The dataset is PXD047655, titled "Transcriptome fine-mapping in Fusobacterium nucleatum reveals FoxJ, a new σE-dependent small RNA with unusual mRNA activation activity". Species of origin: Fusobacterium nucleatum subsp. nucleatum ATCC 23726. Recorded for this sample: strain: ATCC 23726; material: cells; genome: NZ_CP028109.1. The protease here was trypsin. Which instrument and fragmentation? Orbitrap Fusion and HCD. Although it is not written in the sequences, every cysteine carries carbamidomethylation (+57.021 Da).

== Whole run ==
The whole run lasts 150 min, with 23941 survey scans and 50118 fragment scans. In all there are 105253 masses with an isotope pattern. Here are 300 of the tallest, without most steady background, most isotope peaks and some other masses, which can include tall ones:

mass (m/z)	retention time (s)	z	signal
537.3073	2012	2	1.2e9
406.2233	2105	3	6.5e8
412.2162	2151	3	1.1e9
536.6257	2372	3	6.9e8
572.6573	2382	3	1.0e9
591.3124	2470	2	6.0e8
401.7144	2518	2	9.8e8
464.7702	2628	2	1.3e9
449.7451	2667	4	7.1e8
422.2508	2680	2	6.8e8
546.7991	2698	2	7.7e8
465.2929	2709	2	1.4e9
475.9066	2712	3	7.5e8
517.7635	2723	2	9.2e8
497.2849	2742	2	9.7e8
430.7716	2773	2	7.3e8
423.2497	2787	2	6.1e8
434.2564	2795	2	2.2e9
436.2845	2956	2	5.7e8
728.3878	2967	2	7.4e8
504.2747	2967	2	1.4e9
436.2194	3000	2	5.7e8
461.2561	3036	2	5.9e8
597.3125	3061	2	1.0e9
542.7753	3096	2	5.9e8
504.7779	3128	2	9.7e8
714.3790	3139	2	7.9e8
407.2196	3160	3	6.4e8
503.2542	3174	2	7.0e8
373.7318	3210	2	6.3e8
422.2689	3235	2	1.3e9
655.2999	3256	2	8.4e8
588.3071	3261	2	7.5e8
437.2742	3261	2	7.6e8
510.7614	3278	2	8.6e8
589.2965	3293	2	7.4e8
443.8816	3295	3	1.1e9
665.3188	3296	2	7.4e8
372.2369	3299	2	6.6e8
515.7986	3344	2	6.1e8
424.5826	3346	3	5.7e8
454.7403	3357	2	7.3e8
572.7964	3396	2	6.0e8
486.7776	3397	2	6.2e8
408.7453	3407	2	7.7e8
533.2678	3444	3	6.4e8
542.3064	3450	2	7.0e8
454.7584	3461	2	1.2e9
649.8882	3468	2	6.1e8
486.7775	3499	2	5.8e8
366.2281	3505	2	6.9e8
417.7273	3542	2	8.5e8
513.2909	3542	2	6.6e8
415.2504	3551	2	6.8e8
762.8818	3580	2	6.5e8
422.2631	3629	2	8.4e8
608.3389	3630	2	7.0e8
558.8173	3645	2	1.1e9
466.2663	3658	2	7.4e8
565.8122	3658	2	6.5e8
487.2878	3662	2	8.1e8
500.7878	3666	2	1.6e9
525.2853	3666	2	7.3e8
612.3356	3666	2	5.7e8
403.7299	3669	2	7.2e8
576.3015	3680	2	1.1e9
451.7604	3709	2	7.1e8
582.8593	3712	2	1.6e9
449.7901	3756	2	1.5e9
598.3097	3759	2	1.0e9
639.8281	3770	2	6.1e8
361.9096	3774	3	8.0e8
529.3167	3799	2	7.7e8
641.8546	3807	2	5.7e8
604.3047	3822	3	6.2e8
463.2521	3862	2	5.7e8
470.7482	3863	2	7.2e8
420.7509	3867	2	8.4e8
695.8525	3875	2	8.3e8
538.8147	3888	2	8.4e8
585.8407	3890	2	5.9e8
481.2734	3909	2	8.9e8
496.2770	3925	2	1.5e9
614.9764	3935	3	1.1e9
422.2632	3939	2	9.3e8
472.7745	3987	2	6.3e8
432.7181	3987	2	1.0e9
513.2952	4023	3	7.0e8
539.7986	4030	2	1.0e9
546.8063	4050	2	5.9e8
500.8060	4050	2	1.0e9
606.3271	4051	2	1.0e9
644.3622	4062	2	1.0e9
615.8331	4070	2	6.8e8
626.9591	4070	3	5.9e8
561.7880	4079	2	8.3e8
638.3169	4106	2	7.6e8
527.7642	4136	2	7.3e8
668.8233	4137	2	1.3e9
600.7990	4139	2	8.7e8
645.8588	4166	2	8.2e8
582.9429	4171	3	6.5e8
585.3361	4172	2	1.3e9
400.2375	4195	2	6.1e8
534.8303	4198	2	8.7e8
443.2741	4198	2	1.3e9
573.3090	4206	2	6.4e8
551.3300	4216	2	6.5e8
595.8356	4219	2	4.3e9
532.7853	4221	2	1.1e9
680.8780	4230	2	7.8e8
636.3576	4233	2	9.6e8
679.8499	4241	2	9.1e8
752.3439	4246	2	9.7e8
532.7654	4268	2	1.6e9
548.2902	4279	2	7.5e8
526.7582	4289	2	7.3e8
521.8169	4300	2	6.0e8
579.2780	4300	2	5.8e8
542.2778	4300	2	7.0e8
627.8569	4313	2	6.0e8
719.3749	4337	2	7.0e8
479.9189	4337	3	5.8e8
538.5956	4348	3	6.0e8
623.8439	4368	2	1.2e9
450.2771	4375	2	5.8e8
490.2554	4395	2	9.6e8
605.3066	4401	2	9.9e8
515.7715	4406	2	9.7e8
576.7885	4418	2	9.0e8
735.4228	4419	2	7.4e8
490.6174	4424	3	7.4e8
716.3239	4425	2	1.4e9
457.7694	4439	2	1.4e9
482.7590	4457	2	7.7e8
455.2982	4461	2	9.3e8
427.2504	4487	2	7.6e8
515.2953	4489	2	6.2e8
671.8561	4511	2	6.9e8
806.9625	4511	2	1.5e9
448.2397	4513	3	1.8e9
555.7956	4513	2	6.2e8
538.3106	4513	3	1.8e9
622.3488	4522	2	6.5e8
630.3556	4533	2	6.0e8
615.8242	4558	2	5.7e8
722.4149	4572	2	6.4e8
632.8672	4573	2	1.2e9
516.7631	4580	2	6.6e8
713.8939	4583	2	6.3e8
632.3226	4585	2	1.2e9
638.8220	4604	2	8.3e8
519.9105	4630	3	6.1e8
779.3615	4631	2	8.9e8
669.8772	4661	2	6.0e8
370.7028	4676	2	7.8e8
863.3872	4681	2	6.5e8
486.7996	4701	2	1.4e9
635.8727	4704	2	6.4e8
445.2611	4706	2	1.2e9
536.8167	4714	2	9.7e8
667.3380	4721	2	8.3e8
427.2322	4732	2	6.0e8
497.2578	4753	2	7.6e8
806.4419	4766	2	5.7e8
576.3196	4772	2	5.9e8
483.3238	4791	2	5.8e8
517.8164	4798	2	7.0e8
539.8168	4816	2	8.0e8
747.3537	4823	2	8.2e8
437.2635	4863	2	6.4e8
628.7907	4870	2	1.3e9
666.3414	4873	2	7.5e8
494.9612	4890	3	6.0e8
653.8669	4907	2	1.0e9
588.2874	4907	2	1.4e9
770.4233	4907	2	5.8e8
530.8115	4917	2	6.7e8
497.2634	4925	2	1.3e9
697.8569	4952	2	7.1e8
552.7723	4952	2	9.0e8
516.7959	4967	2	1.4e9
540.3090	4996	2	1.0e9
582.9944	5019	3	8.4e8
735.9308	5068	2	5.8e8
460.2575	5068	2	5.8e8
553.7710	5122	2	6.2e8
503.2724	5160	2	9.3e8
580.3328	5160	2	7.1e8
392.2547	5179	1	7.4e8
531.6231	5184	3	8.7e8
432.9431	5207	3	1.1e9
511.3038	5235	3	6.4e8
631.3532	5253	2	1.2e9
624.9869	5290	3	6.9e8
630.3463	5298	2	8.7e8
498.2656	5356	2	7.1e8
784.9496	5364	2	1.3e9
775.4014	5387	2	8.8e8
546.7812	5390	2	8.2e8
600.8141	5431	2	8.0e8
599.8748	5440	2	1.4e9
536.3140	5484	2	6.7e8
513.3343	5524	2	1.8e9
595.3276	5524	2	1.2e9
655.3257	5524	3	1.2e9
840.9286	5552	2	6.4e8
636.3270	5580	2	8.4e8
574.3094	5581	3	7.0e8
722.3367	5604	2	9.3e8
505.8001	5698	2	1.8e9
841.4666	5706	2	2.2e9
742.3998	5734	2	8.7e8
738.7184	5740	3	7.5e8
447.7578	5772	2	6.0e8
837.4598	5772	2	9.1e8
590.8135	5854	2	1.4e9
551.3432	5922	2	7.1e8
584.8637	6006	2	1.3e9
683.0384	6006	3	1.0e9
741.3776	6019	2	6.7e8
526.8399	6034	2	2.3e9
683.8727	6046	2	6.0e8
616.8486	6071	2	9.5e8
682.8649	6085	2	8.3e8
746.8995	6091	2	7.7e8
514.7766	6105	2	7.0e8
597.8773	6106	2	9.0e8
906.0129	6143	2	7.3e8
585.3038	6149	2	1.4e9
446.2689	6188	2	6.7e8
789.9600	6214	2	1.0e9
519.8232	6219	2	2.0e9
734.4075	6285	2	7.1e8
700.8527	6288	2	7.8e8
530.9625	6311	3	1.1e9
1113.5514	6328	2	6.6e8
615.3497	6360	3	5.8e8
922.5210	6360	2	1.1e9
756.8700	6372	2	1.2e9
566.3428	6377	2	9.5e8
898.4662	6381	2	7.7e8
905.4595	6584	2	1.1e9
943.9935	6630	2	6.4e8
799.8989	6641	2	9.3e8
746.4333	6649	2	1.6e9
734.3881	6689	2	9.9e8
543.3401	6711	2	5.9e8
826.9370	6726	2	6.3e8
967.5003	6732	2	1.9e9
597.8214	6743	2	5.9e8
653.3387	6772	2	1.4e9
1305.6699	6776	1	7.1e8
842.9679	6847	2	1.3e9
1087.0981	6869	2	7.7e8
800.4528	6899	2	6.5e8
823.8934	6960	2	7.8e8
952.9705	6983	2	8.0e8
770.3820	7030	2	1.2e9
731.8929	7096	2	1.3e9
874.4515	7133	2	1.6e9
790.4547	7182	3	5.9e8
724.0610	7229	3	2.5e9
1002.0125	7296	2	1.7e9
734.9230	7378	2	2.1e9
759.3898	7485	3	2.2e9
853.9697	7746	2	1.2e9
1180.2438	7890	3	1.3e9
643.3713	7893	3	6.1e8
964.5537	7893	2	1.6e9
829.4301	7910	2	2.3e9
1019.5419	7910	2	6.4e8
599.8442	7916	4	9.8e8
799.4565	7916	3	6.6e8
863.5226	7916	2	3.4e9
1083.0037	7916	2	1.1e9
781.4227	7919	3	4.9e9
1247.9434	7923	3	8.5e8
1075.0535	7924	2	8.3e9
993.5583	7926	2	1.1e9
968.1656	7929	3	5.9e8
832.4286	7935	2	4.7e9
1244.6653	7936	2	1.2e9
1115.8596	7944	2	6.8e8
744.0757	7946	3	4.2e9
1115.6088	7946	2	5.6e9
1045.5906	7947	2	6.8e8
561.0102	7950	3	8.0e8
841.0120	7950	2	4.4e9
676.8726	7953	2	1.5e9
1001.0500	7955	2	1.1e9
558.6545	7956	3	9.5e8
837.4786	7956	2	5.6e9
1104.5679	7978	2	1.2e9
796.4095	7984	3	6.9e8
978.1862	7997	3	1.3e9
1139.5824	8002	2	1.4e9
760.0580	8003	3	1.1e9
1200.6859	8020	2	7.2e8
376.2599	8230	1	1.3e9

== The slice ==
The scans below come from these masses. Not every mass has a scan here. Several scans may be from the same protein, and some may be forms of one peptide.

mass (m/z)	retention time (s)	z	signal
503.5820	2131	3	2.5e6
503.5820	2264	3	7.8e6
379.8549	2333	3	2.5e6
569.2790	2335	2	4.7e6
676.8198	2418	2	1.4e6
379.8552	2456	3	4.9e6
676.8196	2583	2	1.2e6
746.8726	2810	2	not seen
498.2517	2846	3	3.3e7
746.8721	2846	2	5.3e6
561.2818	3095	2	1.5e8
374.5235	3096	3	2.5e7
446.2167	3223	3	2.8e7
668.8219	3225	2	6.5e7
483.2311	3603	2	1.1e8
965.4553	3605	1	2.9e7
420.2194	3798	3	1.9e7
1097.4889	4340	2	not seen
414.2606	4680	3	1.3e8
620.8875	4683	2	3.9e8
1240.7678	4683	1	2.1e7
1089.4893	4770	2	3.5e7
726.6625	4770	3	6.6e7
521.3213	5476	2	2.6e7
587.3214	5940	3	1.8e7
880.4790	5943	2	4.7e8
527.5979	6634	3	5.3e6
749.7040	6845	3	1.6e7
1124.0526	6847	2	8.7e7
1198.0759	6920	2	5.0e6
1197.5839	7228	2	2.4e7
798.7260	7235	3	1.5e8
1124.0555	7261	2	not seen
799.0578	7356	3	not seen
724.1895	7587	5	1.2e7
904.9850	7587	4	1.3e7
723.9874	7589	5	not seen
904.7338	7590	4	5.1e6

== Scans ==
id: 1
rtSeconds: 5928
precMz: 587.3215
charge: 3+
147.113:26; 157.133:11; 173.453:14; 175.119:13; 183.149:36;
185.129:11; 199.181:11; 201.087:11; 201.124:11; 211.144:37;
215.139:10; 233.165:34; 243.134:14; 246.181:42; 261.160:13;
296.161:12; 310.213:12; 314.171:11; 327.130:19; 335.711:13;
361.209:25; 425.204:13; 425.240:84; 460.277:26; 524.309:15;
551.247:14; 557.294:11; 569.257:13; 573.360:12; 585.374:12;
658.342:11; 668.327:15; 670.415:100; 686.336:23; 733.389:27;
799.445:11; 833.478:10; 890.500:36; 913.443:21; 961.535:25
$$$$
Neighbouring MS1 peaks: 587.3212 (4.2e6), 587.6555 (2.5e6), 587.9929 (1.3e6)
ID: EALESGVIAGYPLVDVK (99%)
Explained peaks: 147.113 y1, 246.181 y2, 361.209 y3, 460.277 y4, 573.360 y5, 670.415 y6, 335.711 y6^2+, 833.478 y7, 890.500 y8, 961.535 y9, 201.087 b2, 314.171 b3, 686.336 b7, 296.161 b3-18, 425.204 b4-18, 569.257 b6-18, 668.327 b7-18, 658.342 a7, 157.133 internal AL-28, 183.149 internal PL-28, 185.129 internal AL, 211.144 internal PL, 215.139 internal LE-28, 243.134 internal LE, 310.213 internal PLV, 425.240 internal PLVD, 524.309 internal PLVDV

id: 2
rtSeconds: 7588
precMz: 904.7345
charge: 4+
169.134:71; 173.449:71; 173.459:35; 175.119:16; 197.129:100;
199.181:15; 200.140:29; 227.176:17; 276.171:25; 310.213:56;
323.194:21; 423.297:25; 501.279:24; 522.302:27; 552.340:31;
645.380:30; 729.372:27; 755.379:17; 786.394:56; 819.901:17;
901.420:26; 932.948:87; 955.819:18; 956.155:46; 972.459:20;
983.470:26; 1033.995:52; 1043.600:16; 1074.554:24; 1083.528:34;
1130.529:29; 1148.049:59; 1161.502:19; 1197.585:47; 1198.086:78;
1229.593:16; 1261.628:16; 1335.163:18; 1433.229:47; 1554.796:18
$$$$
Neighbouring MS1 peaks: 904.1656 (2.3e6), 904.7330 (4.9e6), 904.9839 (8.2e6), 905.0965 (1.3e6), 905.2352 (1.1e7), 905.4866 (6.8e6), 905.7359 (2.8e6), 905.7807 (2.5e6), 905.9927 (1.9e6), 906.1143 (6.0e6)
ID: AKPVILEPVFKVEVTTPEEYMGDIIGDLNSRR (90%)
Explained peaks: 175.119 y1, 645.380 y5, 323.194 y5^2+, 1043.600 y9, 522.302 y9^2+, 755.379 y13^2+, 819.901 y14^2+, 932.948 y16^2+, 983.470 y17^2+, 1033.995 y18^2+, 1083.528 y19^2+, 1148.049 y20^2+, 1197.585 y21^2+, 1261.628 y22^2+, 1335.163 y23^2+, 1433.229 y25^2+, 955.819 y25^3+, 200.140 b2, 169.134 internal PV-28, 197.129 internal PV, 199.181 internal IL-28, 227.176 internal IL, 276.171 internal FK, 310.213 internal PVI, 423.297 internal PVIL, 552.340 internal PVILE, 956.155 y25^3+ iso1, 1198.086 y21^2+ iso1

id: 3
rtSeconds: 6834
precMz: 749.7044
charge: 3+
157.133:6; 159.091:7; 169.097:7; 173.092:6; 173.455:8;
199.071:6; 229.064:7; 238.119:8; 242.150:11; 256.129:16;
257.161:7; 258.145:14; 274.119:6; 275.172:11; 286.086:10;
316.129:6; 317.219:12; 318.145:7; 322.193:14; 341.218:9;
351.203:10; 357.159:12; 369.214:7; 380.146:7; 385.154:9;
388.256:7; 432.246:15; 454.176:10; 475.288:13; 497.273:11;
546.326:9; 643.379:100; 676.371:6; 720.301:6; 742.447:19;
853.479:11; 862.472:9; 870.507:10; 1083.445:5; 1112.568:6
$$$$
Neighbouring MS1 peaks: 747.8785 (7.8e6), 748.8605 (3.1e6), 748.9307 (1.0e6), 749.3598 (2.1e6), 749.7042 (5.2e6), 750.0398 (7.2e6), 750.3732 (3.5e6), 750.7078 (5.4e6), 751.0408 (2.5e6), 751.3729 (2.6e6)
ID: ATYSWEFSEYLQVPASIQK (90%)
Explained peaks: 275.172 y2, 388.256 y3, 475.288 y4, 546.326 y5, 643.379 y6, 322.193 y6^2+, 742.447 y7, 870.507 y8, 173.092 b2, 257.161 y2-18, 258.145 y2-17, 853.479 y8-17, 318.145 b3-18, 720.301 b6-18, 1083.445 b9-18, 169.097 internal PA, 238.119 internal PAS-18, 242.150 internal LQ, 256.129 internal PAS, 274.119 internal SW, 316.129 internal WE, 341.218 internal LQV, 369.214 internal PASI, 380.146 internal SEY, 497.273 internal PASIQ, 159.091 immonium W

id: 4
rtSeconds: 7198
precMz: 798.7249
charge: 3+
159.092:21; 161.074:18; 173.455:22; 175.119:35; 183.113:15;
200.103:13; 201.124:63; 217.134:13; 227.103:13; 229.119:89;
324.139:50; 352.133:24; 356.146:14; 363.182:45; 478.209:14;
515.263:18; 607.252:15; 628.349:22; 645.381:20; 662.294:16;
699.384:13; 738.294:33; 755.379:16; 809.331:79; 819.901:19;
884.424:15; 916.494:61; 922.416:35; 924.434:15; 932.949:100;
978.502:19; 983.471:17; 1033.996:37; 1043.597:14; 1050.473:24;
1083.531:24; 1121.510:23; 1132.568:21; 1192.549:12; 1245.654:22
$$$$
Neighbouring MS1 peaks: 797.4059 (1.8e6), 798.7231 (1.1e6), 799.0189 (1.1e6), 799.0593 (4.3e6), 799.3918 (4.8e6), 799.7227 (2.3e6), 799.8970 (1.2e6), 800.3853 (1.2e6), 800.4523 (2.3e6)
Compared with scan 2, this peptide measures about 1221.76 Da lighter. Shared peaks include that scan's y5, y9, y13^2+, y14^2+, y16^2+, y17^2+, y18^2+ and y19^2+.
ID: VEVTTPEEYMGDIIGDLNSRR (99%)
Explained peaks: 175.119 y1, 645.381 y5, 1043.597 y9, 755.379 y13^2+, 819.901 y14^2+, 884.424 y15^2+, 932.949 y16^2+, 983.471 y17^2+, 1033.996 y18^2+, 1083.531 y19^2+, 229.119 b2, 628.349 y5-17, 924.434 y16-17^2+, 201.124 a2, 227.103 internal PE, 352.133 internal YMG, 356.146 internal PEE

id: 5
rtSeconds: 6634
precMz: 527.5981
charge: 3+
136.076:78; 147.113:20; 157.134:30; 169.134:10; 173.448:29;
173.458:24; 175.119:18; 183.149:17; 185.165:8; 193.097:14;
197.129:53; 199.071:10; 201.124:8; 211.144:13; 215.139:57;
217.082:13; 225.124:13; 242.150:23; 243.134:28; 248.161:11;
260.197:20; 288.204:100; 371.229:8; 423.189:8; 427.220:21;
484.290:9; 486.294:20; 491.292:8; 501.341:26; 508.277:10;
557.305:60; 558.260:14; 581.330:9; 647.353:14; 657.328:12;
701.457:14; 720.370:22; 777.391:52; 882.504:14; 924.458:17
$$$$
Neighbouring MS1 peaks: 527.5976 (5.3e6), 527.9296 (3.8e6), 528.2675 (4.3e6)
ID: VPLSEMFGYATD[-18.0106]LR (45%); else VPLSEMFGYAT[-18.0106]DLR (40%)
The site of the modification is ambiguous.
Explained peaks (top candidate): 175.119 y1, 288.204 y2, 557.305 y5, 720.370 y6, 777.391 y7, 924.458 y8, 197.129 b2, 657.328 b6, 508.277 b5-18, 169.134 a2, 183.149 internal PL-28, 199.071 internal TD[-18.0106], 201.124 internal LS, 211.144 internal PL, 217.082 internal SE, 427.220 internal PLSE, 558.260 internal PLSEM, 136.076 immonium Y

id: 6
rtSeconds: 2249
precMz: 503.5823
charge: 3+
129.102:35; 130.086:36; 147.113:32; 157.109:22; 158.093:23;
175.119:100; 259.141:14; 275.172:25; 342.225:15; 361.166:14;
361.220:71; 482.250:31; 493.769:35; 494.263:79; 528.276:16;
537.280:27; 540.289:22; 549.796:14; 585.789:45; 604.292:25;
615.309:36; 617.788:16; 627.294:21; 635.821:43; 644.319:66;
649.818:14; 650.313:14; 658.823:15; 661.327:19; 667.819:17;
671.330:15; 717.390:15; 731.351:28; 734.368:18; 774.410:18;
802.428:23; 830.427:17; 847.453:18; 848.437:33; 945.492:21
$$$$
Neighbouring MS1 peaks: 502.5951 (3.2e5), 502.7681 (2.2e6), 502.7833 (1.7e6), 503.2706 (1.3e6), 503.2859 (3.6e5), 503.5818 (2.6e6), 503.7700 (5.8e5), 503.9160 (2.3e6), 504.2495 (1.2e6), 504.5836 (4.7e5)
ID: RGM[+15.9949]VSGMIDRN[+0.9840]GAK (90%)
Explained peaks: 147.113 y1, 275.172 y3, 661.327 y6, 774.410 y7, 361.166 b3, 604.292 b6, 617.788 b11^2+, 129.102 y1-18, 130.086 y1-17, 667.819 y13-18^2+, 540.289 b6-64, 671.330 b7-64, 482.250 p-64^3+

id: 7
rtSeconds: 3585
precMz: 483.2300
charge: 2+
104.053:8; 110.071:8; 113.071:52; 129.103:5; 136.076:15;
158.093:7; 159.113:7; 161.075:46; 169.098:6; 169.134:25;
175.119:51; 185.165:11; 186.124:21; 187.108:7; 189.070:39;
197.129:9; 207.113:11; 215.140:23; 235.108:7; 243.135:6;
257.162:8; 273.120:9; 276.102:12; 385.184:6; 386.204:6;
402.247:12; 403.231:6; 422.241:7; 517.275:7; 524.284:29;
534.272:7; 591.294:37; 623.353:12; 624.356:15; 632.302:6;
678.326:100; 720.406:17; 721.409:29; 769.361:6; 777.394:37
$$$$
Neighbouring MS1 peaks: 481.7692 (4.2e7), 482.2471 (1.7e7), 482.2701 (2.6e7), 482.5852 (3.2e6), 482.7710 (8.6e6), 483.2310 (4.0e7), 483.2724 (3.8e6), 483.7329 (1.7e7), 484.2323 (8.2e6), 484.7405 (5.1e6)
ID: GMVSGMIDR (99%)
Explained peaks: 175.119 y1, 403.231 y3, 534.272 y4, 591.294 y5, 678.326 y6, 777.394 y7, 189.070 b2, 158.093 y1-17, 273.120 y2-17, 386.204 y3-17, 161.075 a2, 159.113 internal VS-28, 169.098 internal VS-18, 187.108 internal VS, 276.102 internal SGM, 104.053 immonium M

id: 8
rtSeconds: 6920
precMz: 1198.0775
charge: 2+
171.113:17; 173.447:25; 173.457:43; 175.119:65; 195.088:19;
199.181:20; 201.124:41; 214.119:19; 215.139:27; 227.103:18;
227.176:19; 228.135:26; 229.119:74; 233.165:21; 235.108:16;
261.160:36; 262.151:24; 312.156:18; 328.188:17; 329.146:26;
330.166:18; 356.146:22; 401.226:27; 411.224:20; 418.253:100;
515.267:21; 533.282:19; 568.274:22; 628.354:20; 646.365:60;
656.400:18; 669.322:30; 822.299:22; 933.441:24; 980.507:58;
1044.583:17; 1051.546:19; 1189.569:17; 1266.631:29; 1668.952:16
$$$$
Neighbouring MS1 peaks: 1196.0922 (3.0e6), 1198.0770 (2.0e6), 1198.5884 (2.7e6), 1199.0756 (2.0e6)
Against scan 4, the neutral mass is about 0.99 Da heavier. The peaks in common include that scan's b2 and y1. Moved by the same mass, divided by the ion's charge: that scan's y5 to 646.365, y9 to 1044.583, y16^2+ to 933.441.
ID: VEVTTPEEYMGDIIGDLN[+0.9840]SRR (90%)
Explained peaks: 175.119 y1, 418.253 y3, 533.282 y4, 646.365 y5, 1044.583 y9, 933.441 y16^2+, 229.119 b2, 328.188 b3, 401.226 y3-17, 515.267 y4-18, 628.354 y5-18, 411.224 b4-18, 201.124 a2, 1189.569 p-17^2+, 171.113 internal IG, 199.181 internal II-28, 227.103 internal PE, 227.176 internal II, 312.156 internal EVT-18, 330.166 internal EVT, 356.146 internal PEE

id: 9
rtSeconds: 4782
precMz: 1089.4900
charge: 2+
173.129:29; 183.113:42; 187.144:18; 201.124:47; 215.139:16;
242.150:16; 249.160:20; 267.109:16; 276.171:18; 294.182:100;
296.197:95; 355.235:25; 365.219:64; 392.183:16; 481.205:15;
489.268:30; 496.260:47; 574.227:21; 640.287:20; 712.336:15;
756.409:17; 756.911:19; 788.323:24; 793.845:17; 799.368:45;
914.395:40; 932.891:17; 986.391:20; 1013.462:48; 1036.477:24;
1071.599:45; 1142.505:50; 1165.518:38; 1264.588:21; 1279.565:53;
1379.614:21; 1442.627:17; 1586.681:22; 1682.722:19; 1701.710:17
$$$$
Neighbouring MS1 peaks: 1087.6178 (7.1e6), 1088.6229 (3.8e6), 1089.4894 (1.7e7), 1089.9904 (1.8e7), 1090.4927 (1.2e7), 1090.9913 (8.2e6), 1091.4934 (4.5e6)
ID: VTLYDGSYHEVDSSEMAFK (99%)
Explained peaks: 294.182 y2, 365.219 y3, 496.260 y4, 712.336 y6, 799.368 y7, 914.395 y8, 1013.462 y9, 1142.505 y10, 1279.565 y11, 640.287 y11^2+, 1442.627 y12, 1586.681 y14, 793.845 y14^2+, 1701.710 y15, 932.891 y16^2+, 201.124 b2, 1036.477 b9, 1165.518 b10, 1264.588 b11, 1379.614 b12, 1682.722 b15, 276.171 y2-18, 183.113 b2-18, 296.197 b3-18, 173.129 a2, 187.144 internal TL-28, 215.139 internal TL, 267.109 internal HE, 392.183 internal LYD, 481.205 internal HEVD

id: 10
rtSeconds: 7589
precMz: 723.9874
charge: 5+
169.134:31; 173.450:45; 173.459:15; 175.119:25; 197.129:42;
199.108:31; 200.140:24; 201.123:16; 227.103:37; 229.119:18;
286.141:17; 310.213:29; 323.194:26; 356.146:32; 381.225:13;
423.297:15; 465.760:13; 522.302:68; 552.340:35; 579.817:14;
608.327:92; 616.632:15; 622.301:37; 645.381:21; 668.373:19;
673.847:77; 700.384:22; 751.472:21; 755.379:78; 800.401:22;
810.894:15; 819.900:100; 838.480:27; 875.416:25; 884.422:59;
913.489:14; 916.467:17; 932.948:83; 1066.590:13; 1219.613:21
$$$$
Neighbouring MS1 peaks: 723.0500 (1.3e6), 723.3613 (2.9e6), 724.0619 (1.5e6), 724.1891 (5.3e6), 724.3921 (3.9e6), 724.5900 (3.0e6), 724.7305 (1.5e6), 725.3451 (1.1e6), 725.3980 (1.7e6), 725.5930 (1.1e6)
The same neutral mass as scan 2, at another charge and at about the same time. The peaks in common include that scan's b2, y1, y5, y5^2+, y9^2+, y13^2+, y14^2+ and y16^2+.
ID: AKPVILEPVFKVEVTTPEEYMGDIIGDLNSRR (90%)
Explained peaks: 175.119 y1, 645.381 y5, 323.194 y5^2+, 465.760 y8^2+, 522.302 y9^2+, 579.817 y10^2+, 608.327 y11^2+, 673.847 y12^2+, 755.379 y13^2+, 819.900 y14^2+, 884.422 y15^2+, 932.948 y16^2+, 622.301 y16^3+, 200.140 b2, 751.472 b7, 800.401 y7-17, 913.489 y8-17, 810.894 y14-18^2+, 875.416 y15-18^2+, 169.134 internal PV-28, 197.129 internal PV, 199.108 internal TP, 201.123 internal VT, 227.103 internal EP, 229.119 internal VE, 286.141 internal GDI, 310.213 internal PVI, 356.146 internal PEE, 423.297 internal PVIL, 552.340 internal PVILE

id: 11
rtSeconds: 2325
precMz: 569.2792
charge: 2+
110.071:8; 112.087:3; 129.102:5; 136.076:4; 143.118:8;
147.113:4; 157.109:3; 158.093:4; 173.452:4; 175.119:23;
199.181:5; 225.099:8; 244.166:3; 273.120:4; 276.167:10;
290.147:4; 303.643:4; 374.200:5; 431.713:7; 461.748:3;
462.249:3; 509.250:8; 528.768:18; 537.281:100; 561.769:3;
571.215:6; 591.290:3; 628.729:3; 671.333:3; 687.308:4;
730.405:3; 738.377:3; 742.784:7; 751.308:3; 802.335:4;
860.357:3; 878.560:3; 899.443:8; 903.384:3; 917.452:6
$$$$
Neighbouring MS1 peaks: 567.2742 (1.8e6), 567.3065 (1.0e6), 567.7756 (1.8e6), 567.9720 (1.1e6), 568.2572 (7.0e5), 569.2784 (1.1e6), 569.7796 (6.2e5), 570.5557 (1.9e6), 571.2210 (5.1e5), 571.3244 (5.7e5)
ID: RGM[+15.9949]VSGMIDR (85%)
Explained peaks: 175.119 y1, 290.147 y2, 591.290 y5, 157.109 y1-18, 158.093 y1-17, 273.120 y2-17, 917.452 y9-64, 671.333 b7-64, 899.443 b9-64, 537.281 p-64^2+, 112.087 immonium R-17

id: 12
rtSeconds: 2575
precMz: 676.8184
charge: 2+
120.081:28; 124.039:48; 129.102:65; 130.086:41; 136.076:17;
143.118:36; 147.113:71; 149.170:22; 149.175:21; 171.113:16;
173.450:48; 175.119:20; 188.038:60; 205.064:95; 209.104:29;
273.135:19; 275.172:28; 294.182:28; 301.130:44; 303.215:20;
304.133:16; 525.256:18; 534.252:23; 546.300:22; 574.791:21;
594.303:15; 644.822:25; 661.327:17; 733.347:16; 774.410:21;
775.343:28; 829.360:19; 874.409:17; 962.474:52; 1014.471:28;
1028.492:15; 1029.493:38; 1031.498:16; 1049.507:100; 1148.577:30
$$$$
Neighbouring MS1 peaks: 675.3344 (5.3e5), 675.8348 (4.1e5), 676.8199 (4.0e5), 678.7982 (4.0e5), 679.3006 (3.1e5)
Compared with scan 6, this peptide measures about 156.10 Da lighter. The peaks in common include scan 6's y1, y3, y6 and y7. Moved by the same mass: that scan's b3 to 205.064 (b2 here).
ID: GM[+15.9949]VSGMIDRN[+0.9840]GAK (98%)
Explained peaks: 147.113 y1, 275.172 y3, 546.300 y5, 661.327 y6, 774.410 y7, 962.474 y9, 1049.507 y10, 525.256 y10^2+, 1148.577 y11, 574.791 y11^2+, 205.064 b2, 304.133 b3, 129.102 y1-18, 130.086 y1-17, 1031.498 y10-18, 1014.471 b10-64, 644.822 p-64^2+

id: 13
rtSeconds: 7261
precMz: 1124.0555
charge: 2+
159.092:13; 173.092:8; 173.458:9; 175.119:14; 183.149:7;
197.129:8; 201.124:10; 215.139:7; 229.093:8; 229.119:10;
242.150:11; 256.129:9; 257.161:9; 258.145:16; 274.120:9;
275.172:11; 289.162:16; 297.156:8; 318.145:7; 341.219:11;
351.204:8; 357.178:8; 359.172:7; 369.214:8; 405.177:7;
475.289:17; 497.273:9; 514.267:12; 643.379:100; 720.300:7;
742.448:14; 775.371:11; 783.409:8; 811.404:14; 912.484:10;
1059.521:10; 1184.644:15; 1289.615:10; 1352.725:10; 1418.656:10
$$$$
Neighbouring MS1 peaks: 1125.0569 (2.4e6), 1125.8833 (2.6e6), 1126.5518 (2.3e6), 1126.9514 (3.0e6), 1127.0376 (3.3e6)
Same neutral mass as scan 3, at another charge, but 7 min later. Recurring here: that scan's b2, y2, y4, y6 and y7.
ID: ATYSWEFSEYLQVPASIQK (90%)
Explained peaks: 275.172 y2, 475.289 y4, 643.379 y6, 742.448 y7, 173.092 b2, 257.161 y2-18, 258.145 y2-17, 811.404 y14-17^2+, 318.145 b3-18, 405.177 b4-18, 720.300 b6-18, 197.129 internal VP, 201.124 internal SI, 242.150 internal LQ, 256.129 internal PAS, 274.120 internal SW, 341.219 internal LQV, 369.214 internal PASI, 497.273 internal PASIQ, 159.092 immonium W

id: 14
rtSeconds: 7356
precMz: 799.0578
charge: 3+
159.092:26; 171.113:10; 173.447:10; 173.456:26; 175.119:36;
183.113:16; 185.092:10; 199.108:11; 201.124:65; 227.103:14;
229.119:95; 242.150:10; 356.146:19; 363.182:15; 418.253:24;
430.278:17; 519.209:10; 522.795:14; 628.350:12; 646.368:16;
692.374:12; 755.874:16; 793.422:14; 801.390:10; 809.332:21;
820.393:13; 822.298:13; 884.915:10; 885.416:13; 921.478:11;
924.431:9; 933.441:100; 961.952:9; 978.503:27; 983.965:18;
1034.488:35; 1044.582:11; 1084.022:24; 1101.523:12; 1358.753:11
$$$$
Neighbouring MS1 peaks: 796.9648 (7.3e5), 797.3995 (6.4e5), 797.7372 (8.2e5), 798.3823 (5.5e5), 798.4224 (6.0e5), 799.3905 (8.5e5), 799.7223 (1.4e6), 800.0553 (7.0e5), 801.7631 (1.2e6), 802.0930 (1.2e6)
Same neutral mass as scan 8, in a different charge state, but 7 min later. Shared peaks include scan 8's b2, y1, y3, y5, y9 and y16^2+.
ID: VEVTTPEEYMGDIIGDLN[+0.9840]SRR (98%)
Explained peaks: 175.119 y1, 418.253 y3, 646.368 y5, 1044.582 y9, 522.795 y9^2+, 755.874 y13^2+, 820.393 y14^2+, 884.915 y15^2+, 933.441 y16^2+, 983.965 y17^2+, 1034.488 y18^2+, 1084.022 y19^2+, 229.119 b2, 885.416 b8, 628.350 y5-18, 801.390 y7-17, 924.431 y16-18^2+, 201.124 a2, 171.113 internal IG, 199.108 internal TP, 227.103 internal PE, 356.146 internal PEE, 519.209 internal PEEY

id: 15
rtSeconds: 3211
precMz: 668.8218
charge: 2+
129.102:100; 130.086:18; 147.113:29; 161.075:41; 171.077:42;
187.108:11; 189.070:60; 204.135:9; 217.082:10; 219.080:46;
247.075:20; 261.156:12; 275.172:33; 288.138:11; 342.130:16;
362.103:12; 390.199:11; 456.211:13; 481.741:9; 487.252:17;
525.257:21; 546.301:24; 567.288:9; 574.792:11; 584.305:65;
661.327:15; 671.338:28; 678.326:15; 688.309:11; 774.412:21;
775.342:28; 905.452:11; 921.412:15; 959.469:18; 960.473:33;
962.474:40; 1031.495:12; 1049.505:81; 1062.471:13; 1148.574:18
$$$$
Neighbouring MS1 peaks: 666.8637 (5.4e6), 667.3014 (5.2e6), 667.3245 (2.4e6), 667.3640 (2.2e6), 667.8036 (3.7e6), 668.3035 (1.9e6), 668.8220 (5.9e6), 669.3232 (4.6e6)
Compared with scan 12, this peptide measures about 15.99 Da lighter. Recurring here: scan 12's y5, y6, y7, y9, y10, y10^2+, y11 and y11^2+. Shifted by that mass: scan 12's b2 to 189.070, b3 to 288.138.
ID: GMVSGMIDRN[+0.9840]GAK (98%)
Explained peaks: 147.113 y1, 275.172 y3, 390.199 y4, 546.301 y5, 661.327 y6, 774.412 y7, 905.452 y8, 962.474 y9, 481.741 y9^2+, 1049.505 y10, 525.257 y10^2+, 1148.574 y11, 574.792 y11^2+, 189.070 b2, 288.138 b3, 1062.471 b10, 129.102 y1-18, 130.086 y1-17, 1031.495 y10-18, 161.075 a2, 187.108 internal VS

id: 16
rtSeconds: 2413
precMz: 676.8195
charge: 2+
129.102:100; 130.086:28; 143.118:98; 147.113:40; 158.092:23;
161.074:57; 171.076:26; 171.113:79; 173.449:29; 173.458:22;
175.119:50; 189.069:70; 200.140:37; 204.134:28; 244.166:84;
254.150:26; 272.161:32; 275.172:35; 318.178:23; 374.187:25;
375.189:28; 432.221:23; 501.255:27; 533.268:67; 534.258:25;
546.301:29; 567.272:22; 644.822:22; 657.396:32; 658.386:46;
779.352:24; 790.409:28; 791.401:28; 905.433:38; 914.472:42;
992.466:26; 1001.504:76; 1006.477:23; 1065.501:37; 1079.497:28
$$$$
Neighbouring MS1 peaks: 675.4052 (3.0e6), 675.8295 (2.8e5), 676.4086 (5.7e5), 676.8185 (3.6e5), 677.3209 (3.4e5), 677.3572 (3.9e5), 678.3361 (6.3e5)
Same precursor as scan 12, but 3 min earlier. A modification may sit on another residue here, which would move the fragments between the two sites. Recurring here: scan 12's y1, y3 and y5.
ID: GMVSGM[+15.9949]IDRN[+0.9840]GAK (80%)
Explained peaks: 147.113 y1, 275.172 y3, 546.301 y5, 1065.501 y10, 189.069 b2, 129.102 y1-18, 130.086 y1-17, 200.140 y2-18, 914.472 y9-64, 1001.504 y10-64, 161.074 a2, 644.822 p-64^2+

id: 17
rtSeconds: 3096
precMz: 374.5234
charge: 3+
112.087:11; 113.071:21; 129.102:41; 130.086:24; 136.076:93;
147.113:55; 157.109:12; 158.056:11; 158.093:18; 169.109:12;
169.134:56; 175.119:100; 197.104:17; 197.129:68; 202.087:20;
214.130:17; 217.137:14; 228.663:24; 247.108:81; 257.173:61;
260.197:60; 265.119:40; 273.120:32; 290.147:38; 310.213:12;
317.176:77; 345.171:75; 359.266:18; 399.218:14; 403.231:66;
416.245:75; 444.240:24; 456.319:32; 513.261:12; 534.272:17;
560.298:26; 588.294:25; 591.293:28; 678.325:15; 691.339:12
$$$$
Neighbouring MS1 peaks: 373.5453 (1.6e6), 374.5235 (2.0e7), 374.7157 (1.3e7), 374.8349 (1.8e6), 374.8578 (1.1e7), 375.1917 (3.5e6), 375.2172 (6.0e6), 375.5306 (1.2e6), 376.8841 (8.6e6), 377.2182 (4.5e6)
Against scan 11, this peptide measures about 16.00 Da lighter. The peaks in common include scan 11's y1, y2 and y5.
ID: RGMVSGMIDR (99%)
Explained peaks: 175.119 y1, 290.147 y2, 403.231 y3, 534.272 y4, 591.293 y5, 678.325 y6, 214.130 b2, 345.171 b3, 444.240 b4, 588.294 b6, 157.109 y1-18, 158.093 y1-17, 273.120 y2-17, 197.104 b2-17, 513.261 b5-18, 317.176 a3, 416.245 a4, 560.298 a6, 112.087 immonium R-17

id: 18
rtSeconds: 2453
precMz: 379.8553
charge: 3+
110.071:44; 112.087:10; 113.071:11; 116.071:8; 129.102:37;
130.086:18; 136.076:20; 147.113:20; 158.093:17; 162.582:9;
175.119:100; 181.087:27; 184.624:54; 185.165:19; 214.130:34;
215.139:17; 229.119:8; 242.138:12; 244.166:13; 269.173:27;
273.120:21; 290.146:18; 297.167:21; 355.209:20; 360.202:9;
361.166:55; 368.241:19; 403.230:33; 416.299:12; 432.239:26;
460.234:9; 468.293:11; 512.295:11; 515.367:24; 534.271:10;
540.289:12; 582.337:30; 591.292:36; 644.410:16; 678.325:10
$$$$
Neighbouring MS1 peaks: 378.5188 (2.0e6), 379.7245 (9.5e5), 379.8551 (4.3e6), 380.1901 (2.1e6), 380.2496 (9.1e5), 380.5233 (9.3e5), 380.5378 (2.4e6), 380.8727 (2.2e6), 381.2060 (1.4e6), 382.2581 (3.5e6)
The same neutral mass as scan 11, in a different charge state, but 2 min later. The peaks in common include that scan's y1, y2 and y5.
ID: RGM[+15.9949]VSGMIDR (99%)
Explained peaks: 175.119 y1, 290.146 y2, 403.230 y3, 534.271 y4, 591.292 y5, 678.325 y6, 214.130 b2, 361.166 b3, 181.087 b3^2+, 460.234 b4, 158.093 y1-17, 273.120 y2-17, 297.167 b3-64, 540.289 b6-64, 432.239 a4, 229.119 internal ID, 112.087 immonium R-17

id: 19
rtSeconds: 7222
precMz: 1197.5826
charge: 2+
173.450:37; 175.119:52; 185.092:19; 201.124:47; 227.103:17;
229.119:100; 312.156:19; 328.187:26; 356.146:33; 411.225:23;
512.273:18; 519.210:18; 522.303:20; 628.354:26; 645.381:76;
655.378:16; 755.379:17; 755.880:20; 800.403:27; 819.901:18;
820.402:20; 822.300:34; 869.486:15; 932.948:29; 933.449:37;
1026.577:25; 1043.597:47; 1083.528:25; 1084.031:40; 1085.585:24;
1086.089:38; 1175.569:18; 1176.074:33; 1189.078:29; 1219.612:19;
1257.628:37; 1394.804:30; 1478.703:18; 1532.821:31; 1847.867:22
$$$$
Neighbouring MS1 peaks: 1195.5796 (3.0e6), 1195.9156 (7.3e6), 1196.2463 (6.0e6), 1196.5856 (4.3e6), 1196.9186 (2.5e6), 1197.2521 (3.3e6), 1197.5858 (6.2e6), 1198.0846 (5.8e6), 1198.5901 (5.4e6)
The same neutral mass as scan 4, at another charge and at about the same time. The peaks in common include that scan's b2, y1, y5, y9, y13^2+, y14^2+, y16^2+ and y19^2+.
ID: VEVTTPEEYMGDIIGDLNSRR (90%)
Explained peaks: 175.119 y1, 645.381 y5, 1043.597 y9, 755.379 y13^2+, 819.901 y14^2+, 932.948 y16^2+, 1083.528 y19^2+, 229.119 b2, 328.187 b3, 628.354 y5-17, 800.403 y7-17, 1026.577 y9-17, 1847.867 y16-17, 411.225 b4-18, 512.273 b5-18, 201.124 a2, 1189.078 p-17^2+, 227.103 internal PE, 356.146 internal PEE, 519.210 internal PEEY, 755.880 y13^2+ iso1, 820.402 y14^2+ iso1, 933.449 y16^2+ iso1, 1084.031 y19^2+ iso1

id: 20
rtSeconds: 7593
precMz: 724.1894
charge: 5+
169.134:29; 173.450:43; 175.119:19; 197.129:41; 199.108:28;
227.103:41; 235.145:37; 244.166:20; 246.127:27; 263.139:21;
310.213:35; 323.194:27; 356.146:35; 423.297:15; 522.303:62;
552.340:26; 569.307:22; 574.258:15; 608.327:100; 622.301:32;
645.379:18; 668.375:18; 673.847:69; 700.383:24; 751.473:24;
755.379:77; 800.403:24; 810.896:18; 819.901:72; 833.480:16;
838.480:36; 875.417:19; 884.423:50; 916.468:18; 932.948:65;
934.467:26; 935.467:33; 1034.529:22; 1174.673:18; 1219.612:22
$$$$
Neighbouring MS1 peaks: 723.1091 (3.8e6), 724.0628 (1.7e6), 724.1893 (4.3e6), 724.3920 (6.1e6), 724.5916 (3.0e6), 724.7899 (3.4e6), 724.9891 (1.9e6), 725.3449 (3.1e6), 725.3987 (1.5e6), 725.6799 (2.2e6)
ID: AKPVILEPVFKVEVTTPEEYMGDIIGDLNSRR at M+1 (90%)
Explained peaks: 175.119 y1, 645.379 y5, 323.194 y5^2+, 522.303 y9^2+, 608.327 y11^2+, 673.847 y12^2+, 755.379 y13^2+, 819.901 y14^2+, 884.423 y15^2+, 932.948 y16^2+, 622.301 y16^3+, 751.473 b7, 800.403 y7-17, 810.896 y14-18^2+, 875.417 y15-18^2+, 169.134 internal PV-28, 197.129 internal PV, 199.108 internal TP, 227.103 internal EP, 310.213 internal PVI, 356.146 internal PEE, 423.297 internal PVIL, 552.340 internal PVILE

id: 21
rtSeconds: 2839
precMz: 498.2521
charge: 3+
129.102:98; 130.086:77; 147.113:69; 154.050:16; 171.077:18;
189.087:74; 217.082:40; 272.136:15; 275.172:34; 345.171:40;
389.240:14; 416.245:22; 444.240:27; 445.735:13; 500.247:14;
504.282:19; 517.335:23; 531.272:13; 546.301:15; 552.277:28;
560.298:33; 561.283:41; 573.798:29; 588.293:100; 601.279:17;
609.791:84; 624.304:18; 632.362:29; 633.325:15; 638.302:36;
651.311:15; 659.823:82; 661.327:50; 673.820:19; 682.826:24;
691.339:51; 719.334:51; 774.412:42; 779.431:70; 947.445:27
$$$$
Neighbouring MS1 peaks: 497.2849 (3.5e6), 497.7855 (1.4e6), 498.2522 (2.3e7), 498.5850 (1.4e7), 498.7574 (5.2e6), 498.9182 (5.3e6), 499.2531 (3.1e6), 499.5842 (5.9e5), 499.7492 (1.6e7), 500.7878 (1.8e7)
Relative to scan 6, this peptide measures about 15.99 Da lighter. Recurring here: scan 6's y1, y3, y6 and y7. Moved by the same mass, divided by the ion's charge: that scan's b3 to 345.171, b6 to 588.293, b11^2+ to 609.791.
ID: RGMVSGMIDRN[+0.9840]GAK (99%)
Explained peaks: 147.113 y1, 275.172 y3, 546.301 y5, 661.327 y6, 774.412 y7, 345.171 b3, 444.240 b4, 531.272 b5, 588.293 b6, 719.334 b7, 947.445 b9, 552.277 b10^2+, 609.791 b11^2+, 638.302 b12^2+, 673.820 b13^2+, 129.102 y1-18, 130.086 y1-17, 659.823 y13-18^2+, 601.279 b11-17^2+, 416.245 a4, 560.298 a6, 691.339 a7, 272.136 internal DR, 500.247 internal IDRN[+0.9840]

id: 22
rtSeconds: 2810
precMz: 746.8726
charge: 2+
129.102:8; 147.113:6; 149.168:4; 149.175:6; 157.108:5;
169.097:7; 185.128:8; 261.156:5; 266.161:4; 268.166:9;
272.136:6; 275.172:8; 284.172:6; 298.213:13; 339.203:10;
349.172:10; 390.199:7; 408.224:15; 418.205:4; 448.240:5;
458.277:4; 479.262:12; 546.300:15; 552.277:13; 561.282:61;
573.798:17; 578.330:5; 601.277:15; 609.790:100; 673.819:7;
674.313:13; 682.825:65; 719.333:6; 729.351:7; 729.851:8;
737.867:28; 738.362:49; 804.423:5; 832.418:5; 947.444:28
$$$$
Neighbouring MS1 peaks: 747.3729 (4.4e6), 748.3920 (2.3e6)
Same neutral mass as scan 21, in a different charge state and at about the same time. Shared peaks include scan 21's b7, b9, b10^2+, b11^2+, b13^2+, y1, y3 and y5.
ID: RGMVSGMIDRN[+0.9840]GAK (90%)
Explained peaks: 147.113 y1, 275.172 y3, 390.199 y4, 546.300 y5, 719.333 b7, 832.418 b8, 947.444 b9, 552.277 b10^2+, 609.790 b11^2+, 673.819 b13^2+, 129.102 y1-18, 601.277 b11-17^2+, 804.423 a8, 737.867 p-18^2+, 738.362 p-17^2+, 272.136 internal DR

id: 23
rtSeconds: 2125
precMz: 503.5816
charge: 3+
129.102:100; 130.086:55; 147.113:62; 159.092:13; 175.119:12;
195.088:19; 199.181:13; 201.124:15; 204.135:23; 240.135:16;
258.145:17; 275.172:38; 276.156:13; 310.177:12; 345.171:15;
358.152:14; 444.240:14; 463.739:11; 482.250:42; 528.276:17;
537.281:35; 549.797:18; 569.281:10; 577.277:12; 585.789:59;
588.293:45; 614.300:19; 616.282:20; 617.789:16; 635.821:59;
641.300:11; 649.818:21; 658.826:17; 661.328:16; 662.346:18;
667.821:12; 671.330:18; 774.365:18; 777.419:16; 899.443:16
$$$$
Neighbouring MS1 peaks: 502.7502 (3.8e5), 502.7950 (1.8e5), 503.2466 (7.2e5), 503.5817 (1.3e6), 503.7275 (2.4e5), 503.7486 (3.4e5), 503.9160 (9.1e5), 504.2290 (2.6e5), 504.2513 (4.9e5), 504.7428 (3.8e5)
The same precursor as scan 6, but 2 min earlier. A modification may sit on another residue here, which would move the fragments between the two sites. Recurring here: that scan's b11^2+, y1, y3 and y6.
ID: RGMVSGM[+15.9949]IDRN[+0.9840]GAK (80%)
Explained peaks: 147.113 y1, 275.172 y3, 661.328 y6, 345.171 b3, 444.240 b4, 588.293 b6, 617.789 b11^2+, 129.102 y1-18, 130.086 y1-17, 201.124 y2-17, 258.145 y3-17, 667.821 y13-18^2+, 671.330 b7-64, 899.443 b9-64, 482.250 p-64^3+

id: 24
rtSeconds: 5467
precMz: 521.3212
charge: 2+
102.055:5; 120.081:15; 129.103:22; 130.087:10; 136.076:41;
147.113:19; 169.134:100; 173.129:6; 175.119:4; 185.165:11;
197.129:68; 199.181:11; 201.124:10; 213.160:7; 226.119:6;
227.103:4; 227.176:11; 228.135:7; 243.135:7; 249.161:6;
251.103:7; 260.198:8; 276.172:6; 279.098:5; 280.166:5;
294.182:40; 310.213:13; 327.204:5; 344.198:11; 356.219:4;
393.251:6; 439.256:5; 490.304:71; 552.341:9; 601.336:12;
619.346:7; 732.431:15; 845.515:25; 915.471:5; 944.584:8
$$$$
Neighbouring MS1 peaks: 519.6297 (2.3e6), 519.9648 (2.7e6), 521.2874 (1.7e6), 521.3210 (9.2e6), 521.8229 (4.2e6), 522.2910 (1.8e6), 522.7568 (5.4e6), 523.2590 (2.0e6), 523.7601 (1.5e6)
ID: PVILEPVFK (99%)
Explained peaks: 147.113 y1, 294.182 y2, 393.251 y3, 490.304 y4, 619.346 y5, 732.431 y6, 845.515 y7, 944.584 y8, 197.129 b2, 310.213 b3, 552.341 b5, 129.103 y1-18, 130.087 y1-17, 276.172 y2-18, 601.336 y5-18, 169.134 a2, 185.165 internal VI-28, 199.181 internal IL-28, 213.160 internal VI, 227.103 internal EP, 227.176 internal IL, 243.135 internal LE, 344.198 internal PVF, 356.219 internal ILE, 439.256 internal LEPV, 102.055 immonium E, 120.081 immonium F

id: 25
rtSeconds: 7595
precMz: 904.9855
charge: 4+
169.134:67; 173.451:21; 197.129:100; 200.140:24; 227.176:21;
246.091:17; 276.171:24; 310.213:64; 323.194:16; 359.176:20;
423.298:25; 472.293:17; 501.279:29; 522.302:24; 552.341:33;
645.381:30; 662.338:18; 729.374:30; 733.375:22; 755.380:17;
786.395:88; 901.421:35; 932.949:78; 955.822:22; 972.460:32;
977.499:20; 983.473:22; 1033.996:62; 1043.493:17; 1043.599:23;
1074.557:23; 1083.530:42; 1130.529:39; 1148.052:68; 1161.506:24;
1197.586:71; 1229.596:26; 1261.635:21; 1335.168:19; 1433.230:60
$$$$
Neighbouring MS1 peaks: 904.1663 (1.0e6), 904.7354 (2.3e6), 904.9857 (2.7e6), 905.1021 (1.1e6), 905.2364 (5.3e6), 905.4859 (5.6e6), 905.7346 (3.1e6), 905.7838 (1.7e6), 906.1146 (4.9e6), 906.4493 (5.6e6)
ID: AKPVILEPVFKVEVTTPEEYMGDIIGDLNSRR at M+1 (90%)
Explained peaks: 645.381 y5, 323.194 y5^2+, 1043.599 y9, 522.302 y9^2+, 755.380 y13^2+, 932.949 y16^2+, 983.473 y17^2+, 1033.996 y18^2+, 1083.530 y19^2+, 1148.052 y20^2+, 1197.586 y21^2+, 1261.635 y22^2+, 1335.168 y23^2+, 1433.230 y25^2+, 955.822 y25^3+, 200.140 b2, 169.134 internal PV-28, 197.129 internal PV, 227.176 internal IL, 276.171 internal FK, 310.213 internal PVI, 423.298 internal PVIL, 472.293 internal PVFK, 552.341 internal PVILE

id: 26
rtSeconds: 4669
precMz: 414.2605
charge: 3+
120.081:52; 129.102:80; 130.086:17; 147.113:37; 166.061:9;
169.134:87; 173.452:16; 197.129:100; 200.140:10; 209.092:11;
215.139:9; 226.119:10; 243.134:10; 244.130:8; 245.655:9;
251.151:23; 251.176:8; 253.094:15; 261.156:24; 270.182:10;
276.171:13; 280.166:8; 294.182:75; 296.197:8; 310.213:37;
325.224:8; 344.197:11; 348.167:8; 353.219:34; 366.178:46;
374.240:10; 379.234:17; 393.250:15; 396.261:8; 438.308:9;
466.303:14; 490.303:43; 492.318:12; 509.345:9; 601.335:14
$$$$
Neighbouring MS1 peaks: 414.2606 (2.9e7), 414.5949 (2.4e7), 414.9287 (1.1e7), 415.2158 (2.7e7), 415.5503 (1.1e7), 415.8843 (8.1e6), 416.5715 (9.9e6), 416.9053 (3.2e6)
Relative to scan 24, the neutral mass is about 199.13 Da heavier. Recurring here: scan 24's y1, y2, y3 and y4. Moved by the same mass: scan 24's b2 to 396.261 (b4 here), b3 to 509.345 (b5 here).
ID: AKPVILEPVFK (99%)
Explained peaks: 147.113 y1, 294.182 y2, 393.250 y3, 197.129 y3^2+, 490.303 y4, 245.655 y4^2+, 200.140 b2, 396.261 b4, 509.345 b5, 129.102 y1-18, 130.086 y1-17, 276.171 y2-18, 601.335 y5-18, 280.166 b3-17, 379.234 b4-17, 492.318 b5-17, 215.139 internal LE-28, 243.134 internal LE, 310.213 internal PVI, 325.224 internal KPV, 344.197 internal PVF, 438.308 internal KPVI, 120.081 immonium F

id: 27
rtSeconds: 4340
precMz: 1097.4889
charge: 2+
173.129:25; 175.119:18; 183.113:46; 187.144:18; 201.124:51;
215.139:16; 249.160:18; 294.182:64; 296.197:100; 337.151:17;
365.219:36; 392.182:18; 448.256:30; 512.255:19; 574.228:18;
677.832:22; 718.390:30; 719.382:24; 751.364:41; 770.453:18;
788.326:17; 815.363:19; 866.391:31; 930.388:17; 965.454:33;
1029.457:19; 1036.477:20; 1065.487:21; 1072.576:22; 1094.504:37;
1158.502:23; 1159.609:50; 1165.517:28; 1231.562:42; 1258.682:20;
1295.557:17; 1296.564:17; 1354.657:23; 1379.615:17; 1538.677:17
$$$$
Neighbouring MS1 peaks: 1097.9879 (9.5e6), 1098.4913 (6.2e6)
Relative to scan 9, the neutral mass is about 16.00 Da heavier. Recurring here: scan 9's b2, b9, b10, b12, y2 and y3. Moved by the same mass: scan 9's y4 to 512.255, y7 to 815.363, y8 to 930.388, y9 to 1029.457, y10 to 1158.502.
ID: VTLYDGSYHEVDSSEM[+15.9949]AFK (99%)
Explained peaks: 294.182 y2, 365.219 y3, 512.255 y4, 815.363 y7, 930.388 y8, 1029.457 y9, 1158.502 y10, 1295.557 y11, 201.124 b2, 1036.477 b9, 1165.517 b10, 1379.615 b12, 448.256 y4-64, 751.364 y7-64, 866.391 y8-64, 965.454 y9-64, 1094.504 y10-64, 1231.562 y11-64, 1538.677 y14-64, 183.113 b2-18, 296.197 b3-18, 173.129 a2, 1065.487 p-64^2+, 187.144 internal TL-28, 215.139 internal TL, 392.182 internal LYD, 1296.564 y11 iso1

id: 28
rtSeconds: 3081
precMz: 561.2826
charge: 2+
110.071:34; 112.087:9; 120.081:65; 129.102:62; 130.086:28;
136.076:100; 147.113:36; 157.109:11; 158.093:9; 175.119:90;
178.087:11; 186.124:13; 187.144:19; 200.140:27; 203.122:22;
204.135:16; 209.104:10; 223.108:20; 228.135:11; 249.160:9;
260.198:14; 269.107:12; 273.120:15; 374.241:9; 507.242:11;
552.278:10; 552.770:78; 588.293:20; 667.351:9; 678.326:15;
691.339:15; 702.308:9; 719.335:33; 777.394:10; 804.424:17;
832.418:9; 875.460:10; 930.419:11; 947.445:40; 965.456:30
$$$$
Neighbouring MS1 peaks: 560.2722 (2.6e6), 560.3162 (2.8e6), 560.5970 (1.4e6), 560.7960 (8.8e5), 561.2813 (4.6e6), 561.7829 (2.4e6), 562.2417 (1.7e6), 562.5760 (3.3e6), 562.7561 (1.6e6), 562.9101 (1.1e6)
The same neutral mass as scan 17, in a different charge state and at about the same time. Shared peaks include scan 17's b6, y1 and y6.
ID: RGMVSGMIDR (99%)
Explained peaks: 175.119 y1, 678.326 y6, 777.394 y7, 965.456 y9, 588.293 b6, 719.335 b7, 832.418 b8, 947.445 b9, 157.109 y1-18, 158.093 y1-17, 273.120 y2-17, 702.308 b7-17, 930.419 b9-17, 691.339 a7, 804.424 a8, 552.278 p-18^2+, 552.770 p-17^2+, 112.087 immonium R-17

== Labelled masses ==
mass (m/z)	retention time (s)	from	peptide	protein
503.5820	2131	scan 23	RGMVSGM[+15.9949]IDRN[+0.9840]GAK (uncertain)	fusA, if the peptide is right
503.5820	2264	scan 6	RGM[+15.9949]VSGMIDRN[+0.9840]GAK	fusA
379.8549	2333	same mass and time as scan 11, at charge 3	RGM[+15.9949]VSGMIDR	fusA
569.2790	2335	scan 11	RGM[+15.9949]VSGMIDR	fusA
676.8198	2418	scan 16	GMVSGM[+15.9949]IDRN[+0.9840]GAK (uncertain)	fusA, if the peptide is right
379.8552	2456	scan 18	RGM[+15.9949]VSGMIDR	fusA
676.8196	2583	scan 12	GM[+15.9949]VSGMIDRN[+0.9840]GAK	fusA
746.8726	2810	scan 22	RGMVSGMIDRN[+0.9840]GAK	fusA
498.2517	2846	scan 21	RGMVSGMIDRN[+0.9840]GAK	fusA
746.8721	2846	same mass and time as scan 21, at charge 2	RGMVSGMIDRN[+0.9840]GAK	fusA
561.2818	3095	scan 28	RGMVSGMIDR	fusA
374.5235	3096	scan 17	RGMVSGMIDR	fusA
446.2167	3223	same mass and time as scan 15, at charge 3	GMVSGMIDRN[+0.9840]GAK	fusA
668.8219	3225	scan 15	GMVSGMIDRN[+0.9840]GAK	fusA
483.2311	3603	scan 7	GMVSGMIDR	fusA
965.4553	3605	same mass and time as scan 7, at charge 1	GMVSGMIDR	fusA
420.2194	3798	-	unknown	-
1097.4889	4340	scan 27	VTLYDGSYHEVDSSEM[+15.9949]AFK	fusA
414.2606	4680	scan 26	AKPVILEPVFK	fusA
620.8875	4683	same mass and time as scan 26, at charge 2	AKPVILEPVFK	fusA
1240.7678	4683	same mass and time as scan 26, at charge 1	AKPVILEPVFK	fusA
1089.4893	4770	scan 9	VTLYDGSYHEVDSSEMAFK	fusA
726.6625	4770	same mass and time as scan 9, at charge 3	VTLYDGSYHEVDSSEMAFK	fusA
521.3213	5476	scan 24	PVILEPVFK	fusA
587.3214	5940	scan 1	EALESGVIAGYPLVDVK	fusA
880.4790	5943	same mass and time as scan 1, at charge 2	EALESGVIAGYPLVDVK	fusA
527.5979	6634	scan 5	VPLSEMFGYATD[-18.0106]LR (site uncertain)	fusA
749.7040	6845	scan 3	ATYSWEFSEYLQVPASIQK	fusA
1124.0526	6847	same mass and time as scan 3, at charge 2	ATYSWEFSEYLQVPASIQK	fusA
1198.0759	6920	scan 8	VEVTTPEEYMGDIIGDLN[+0.9840]SRR	fusA
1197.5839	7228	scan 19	VEVTTPEEYMGDIIGDLNSRR	fusA
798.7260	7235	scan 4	VEVTTPEEYMGDIIGDLNSRR	fusA
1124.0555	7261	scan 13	ATYSWEFSEYLQVPASIQK	fusA
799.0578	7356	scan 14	VEVTTPEEYMGDIIGDLN[+0.9840]SRR	fusA
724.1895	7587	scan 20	AKPVILEPVFKVEVTTPEEYMGDIIGDLNSRR at M+1	fusA
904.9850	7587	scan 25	AKPVILEPVFKVEVTTPEEYMGDIIGDLNSRR at M+1	fusA
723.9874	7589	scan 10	AKPVILEPVFKVEVTTPEEYMGDIIGDLNSRR	fusA
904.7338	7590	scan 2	AKPVILEPVFKVEVTTPEEYMGDIIGDLNSRR	fusA

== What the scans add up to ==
- Scans 1, 2, 3, 4, 5, 6, 7, 8, 9, 10, 11, 12, 13, 14, 15, 17, 18, 19, 20, 21, 22, 24, 25, 26, 27 and 28: 12 peptides of Elongation factor G (fusA, Q8R602). These scans cover residues 548-583, 597-641, 647-660 and 667-685 of its 693 residues. Scans 16 and 23 may belong here too.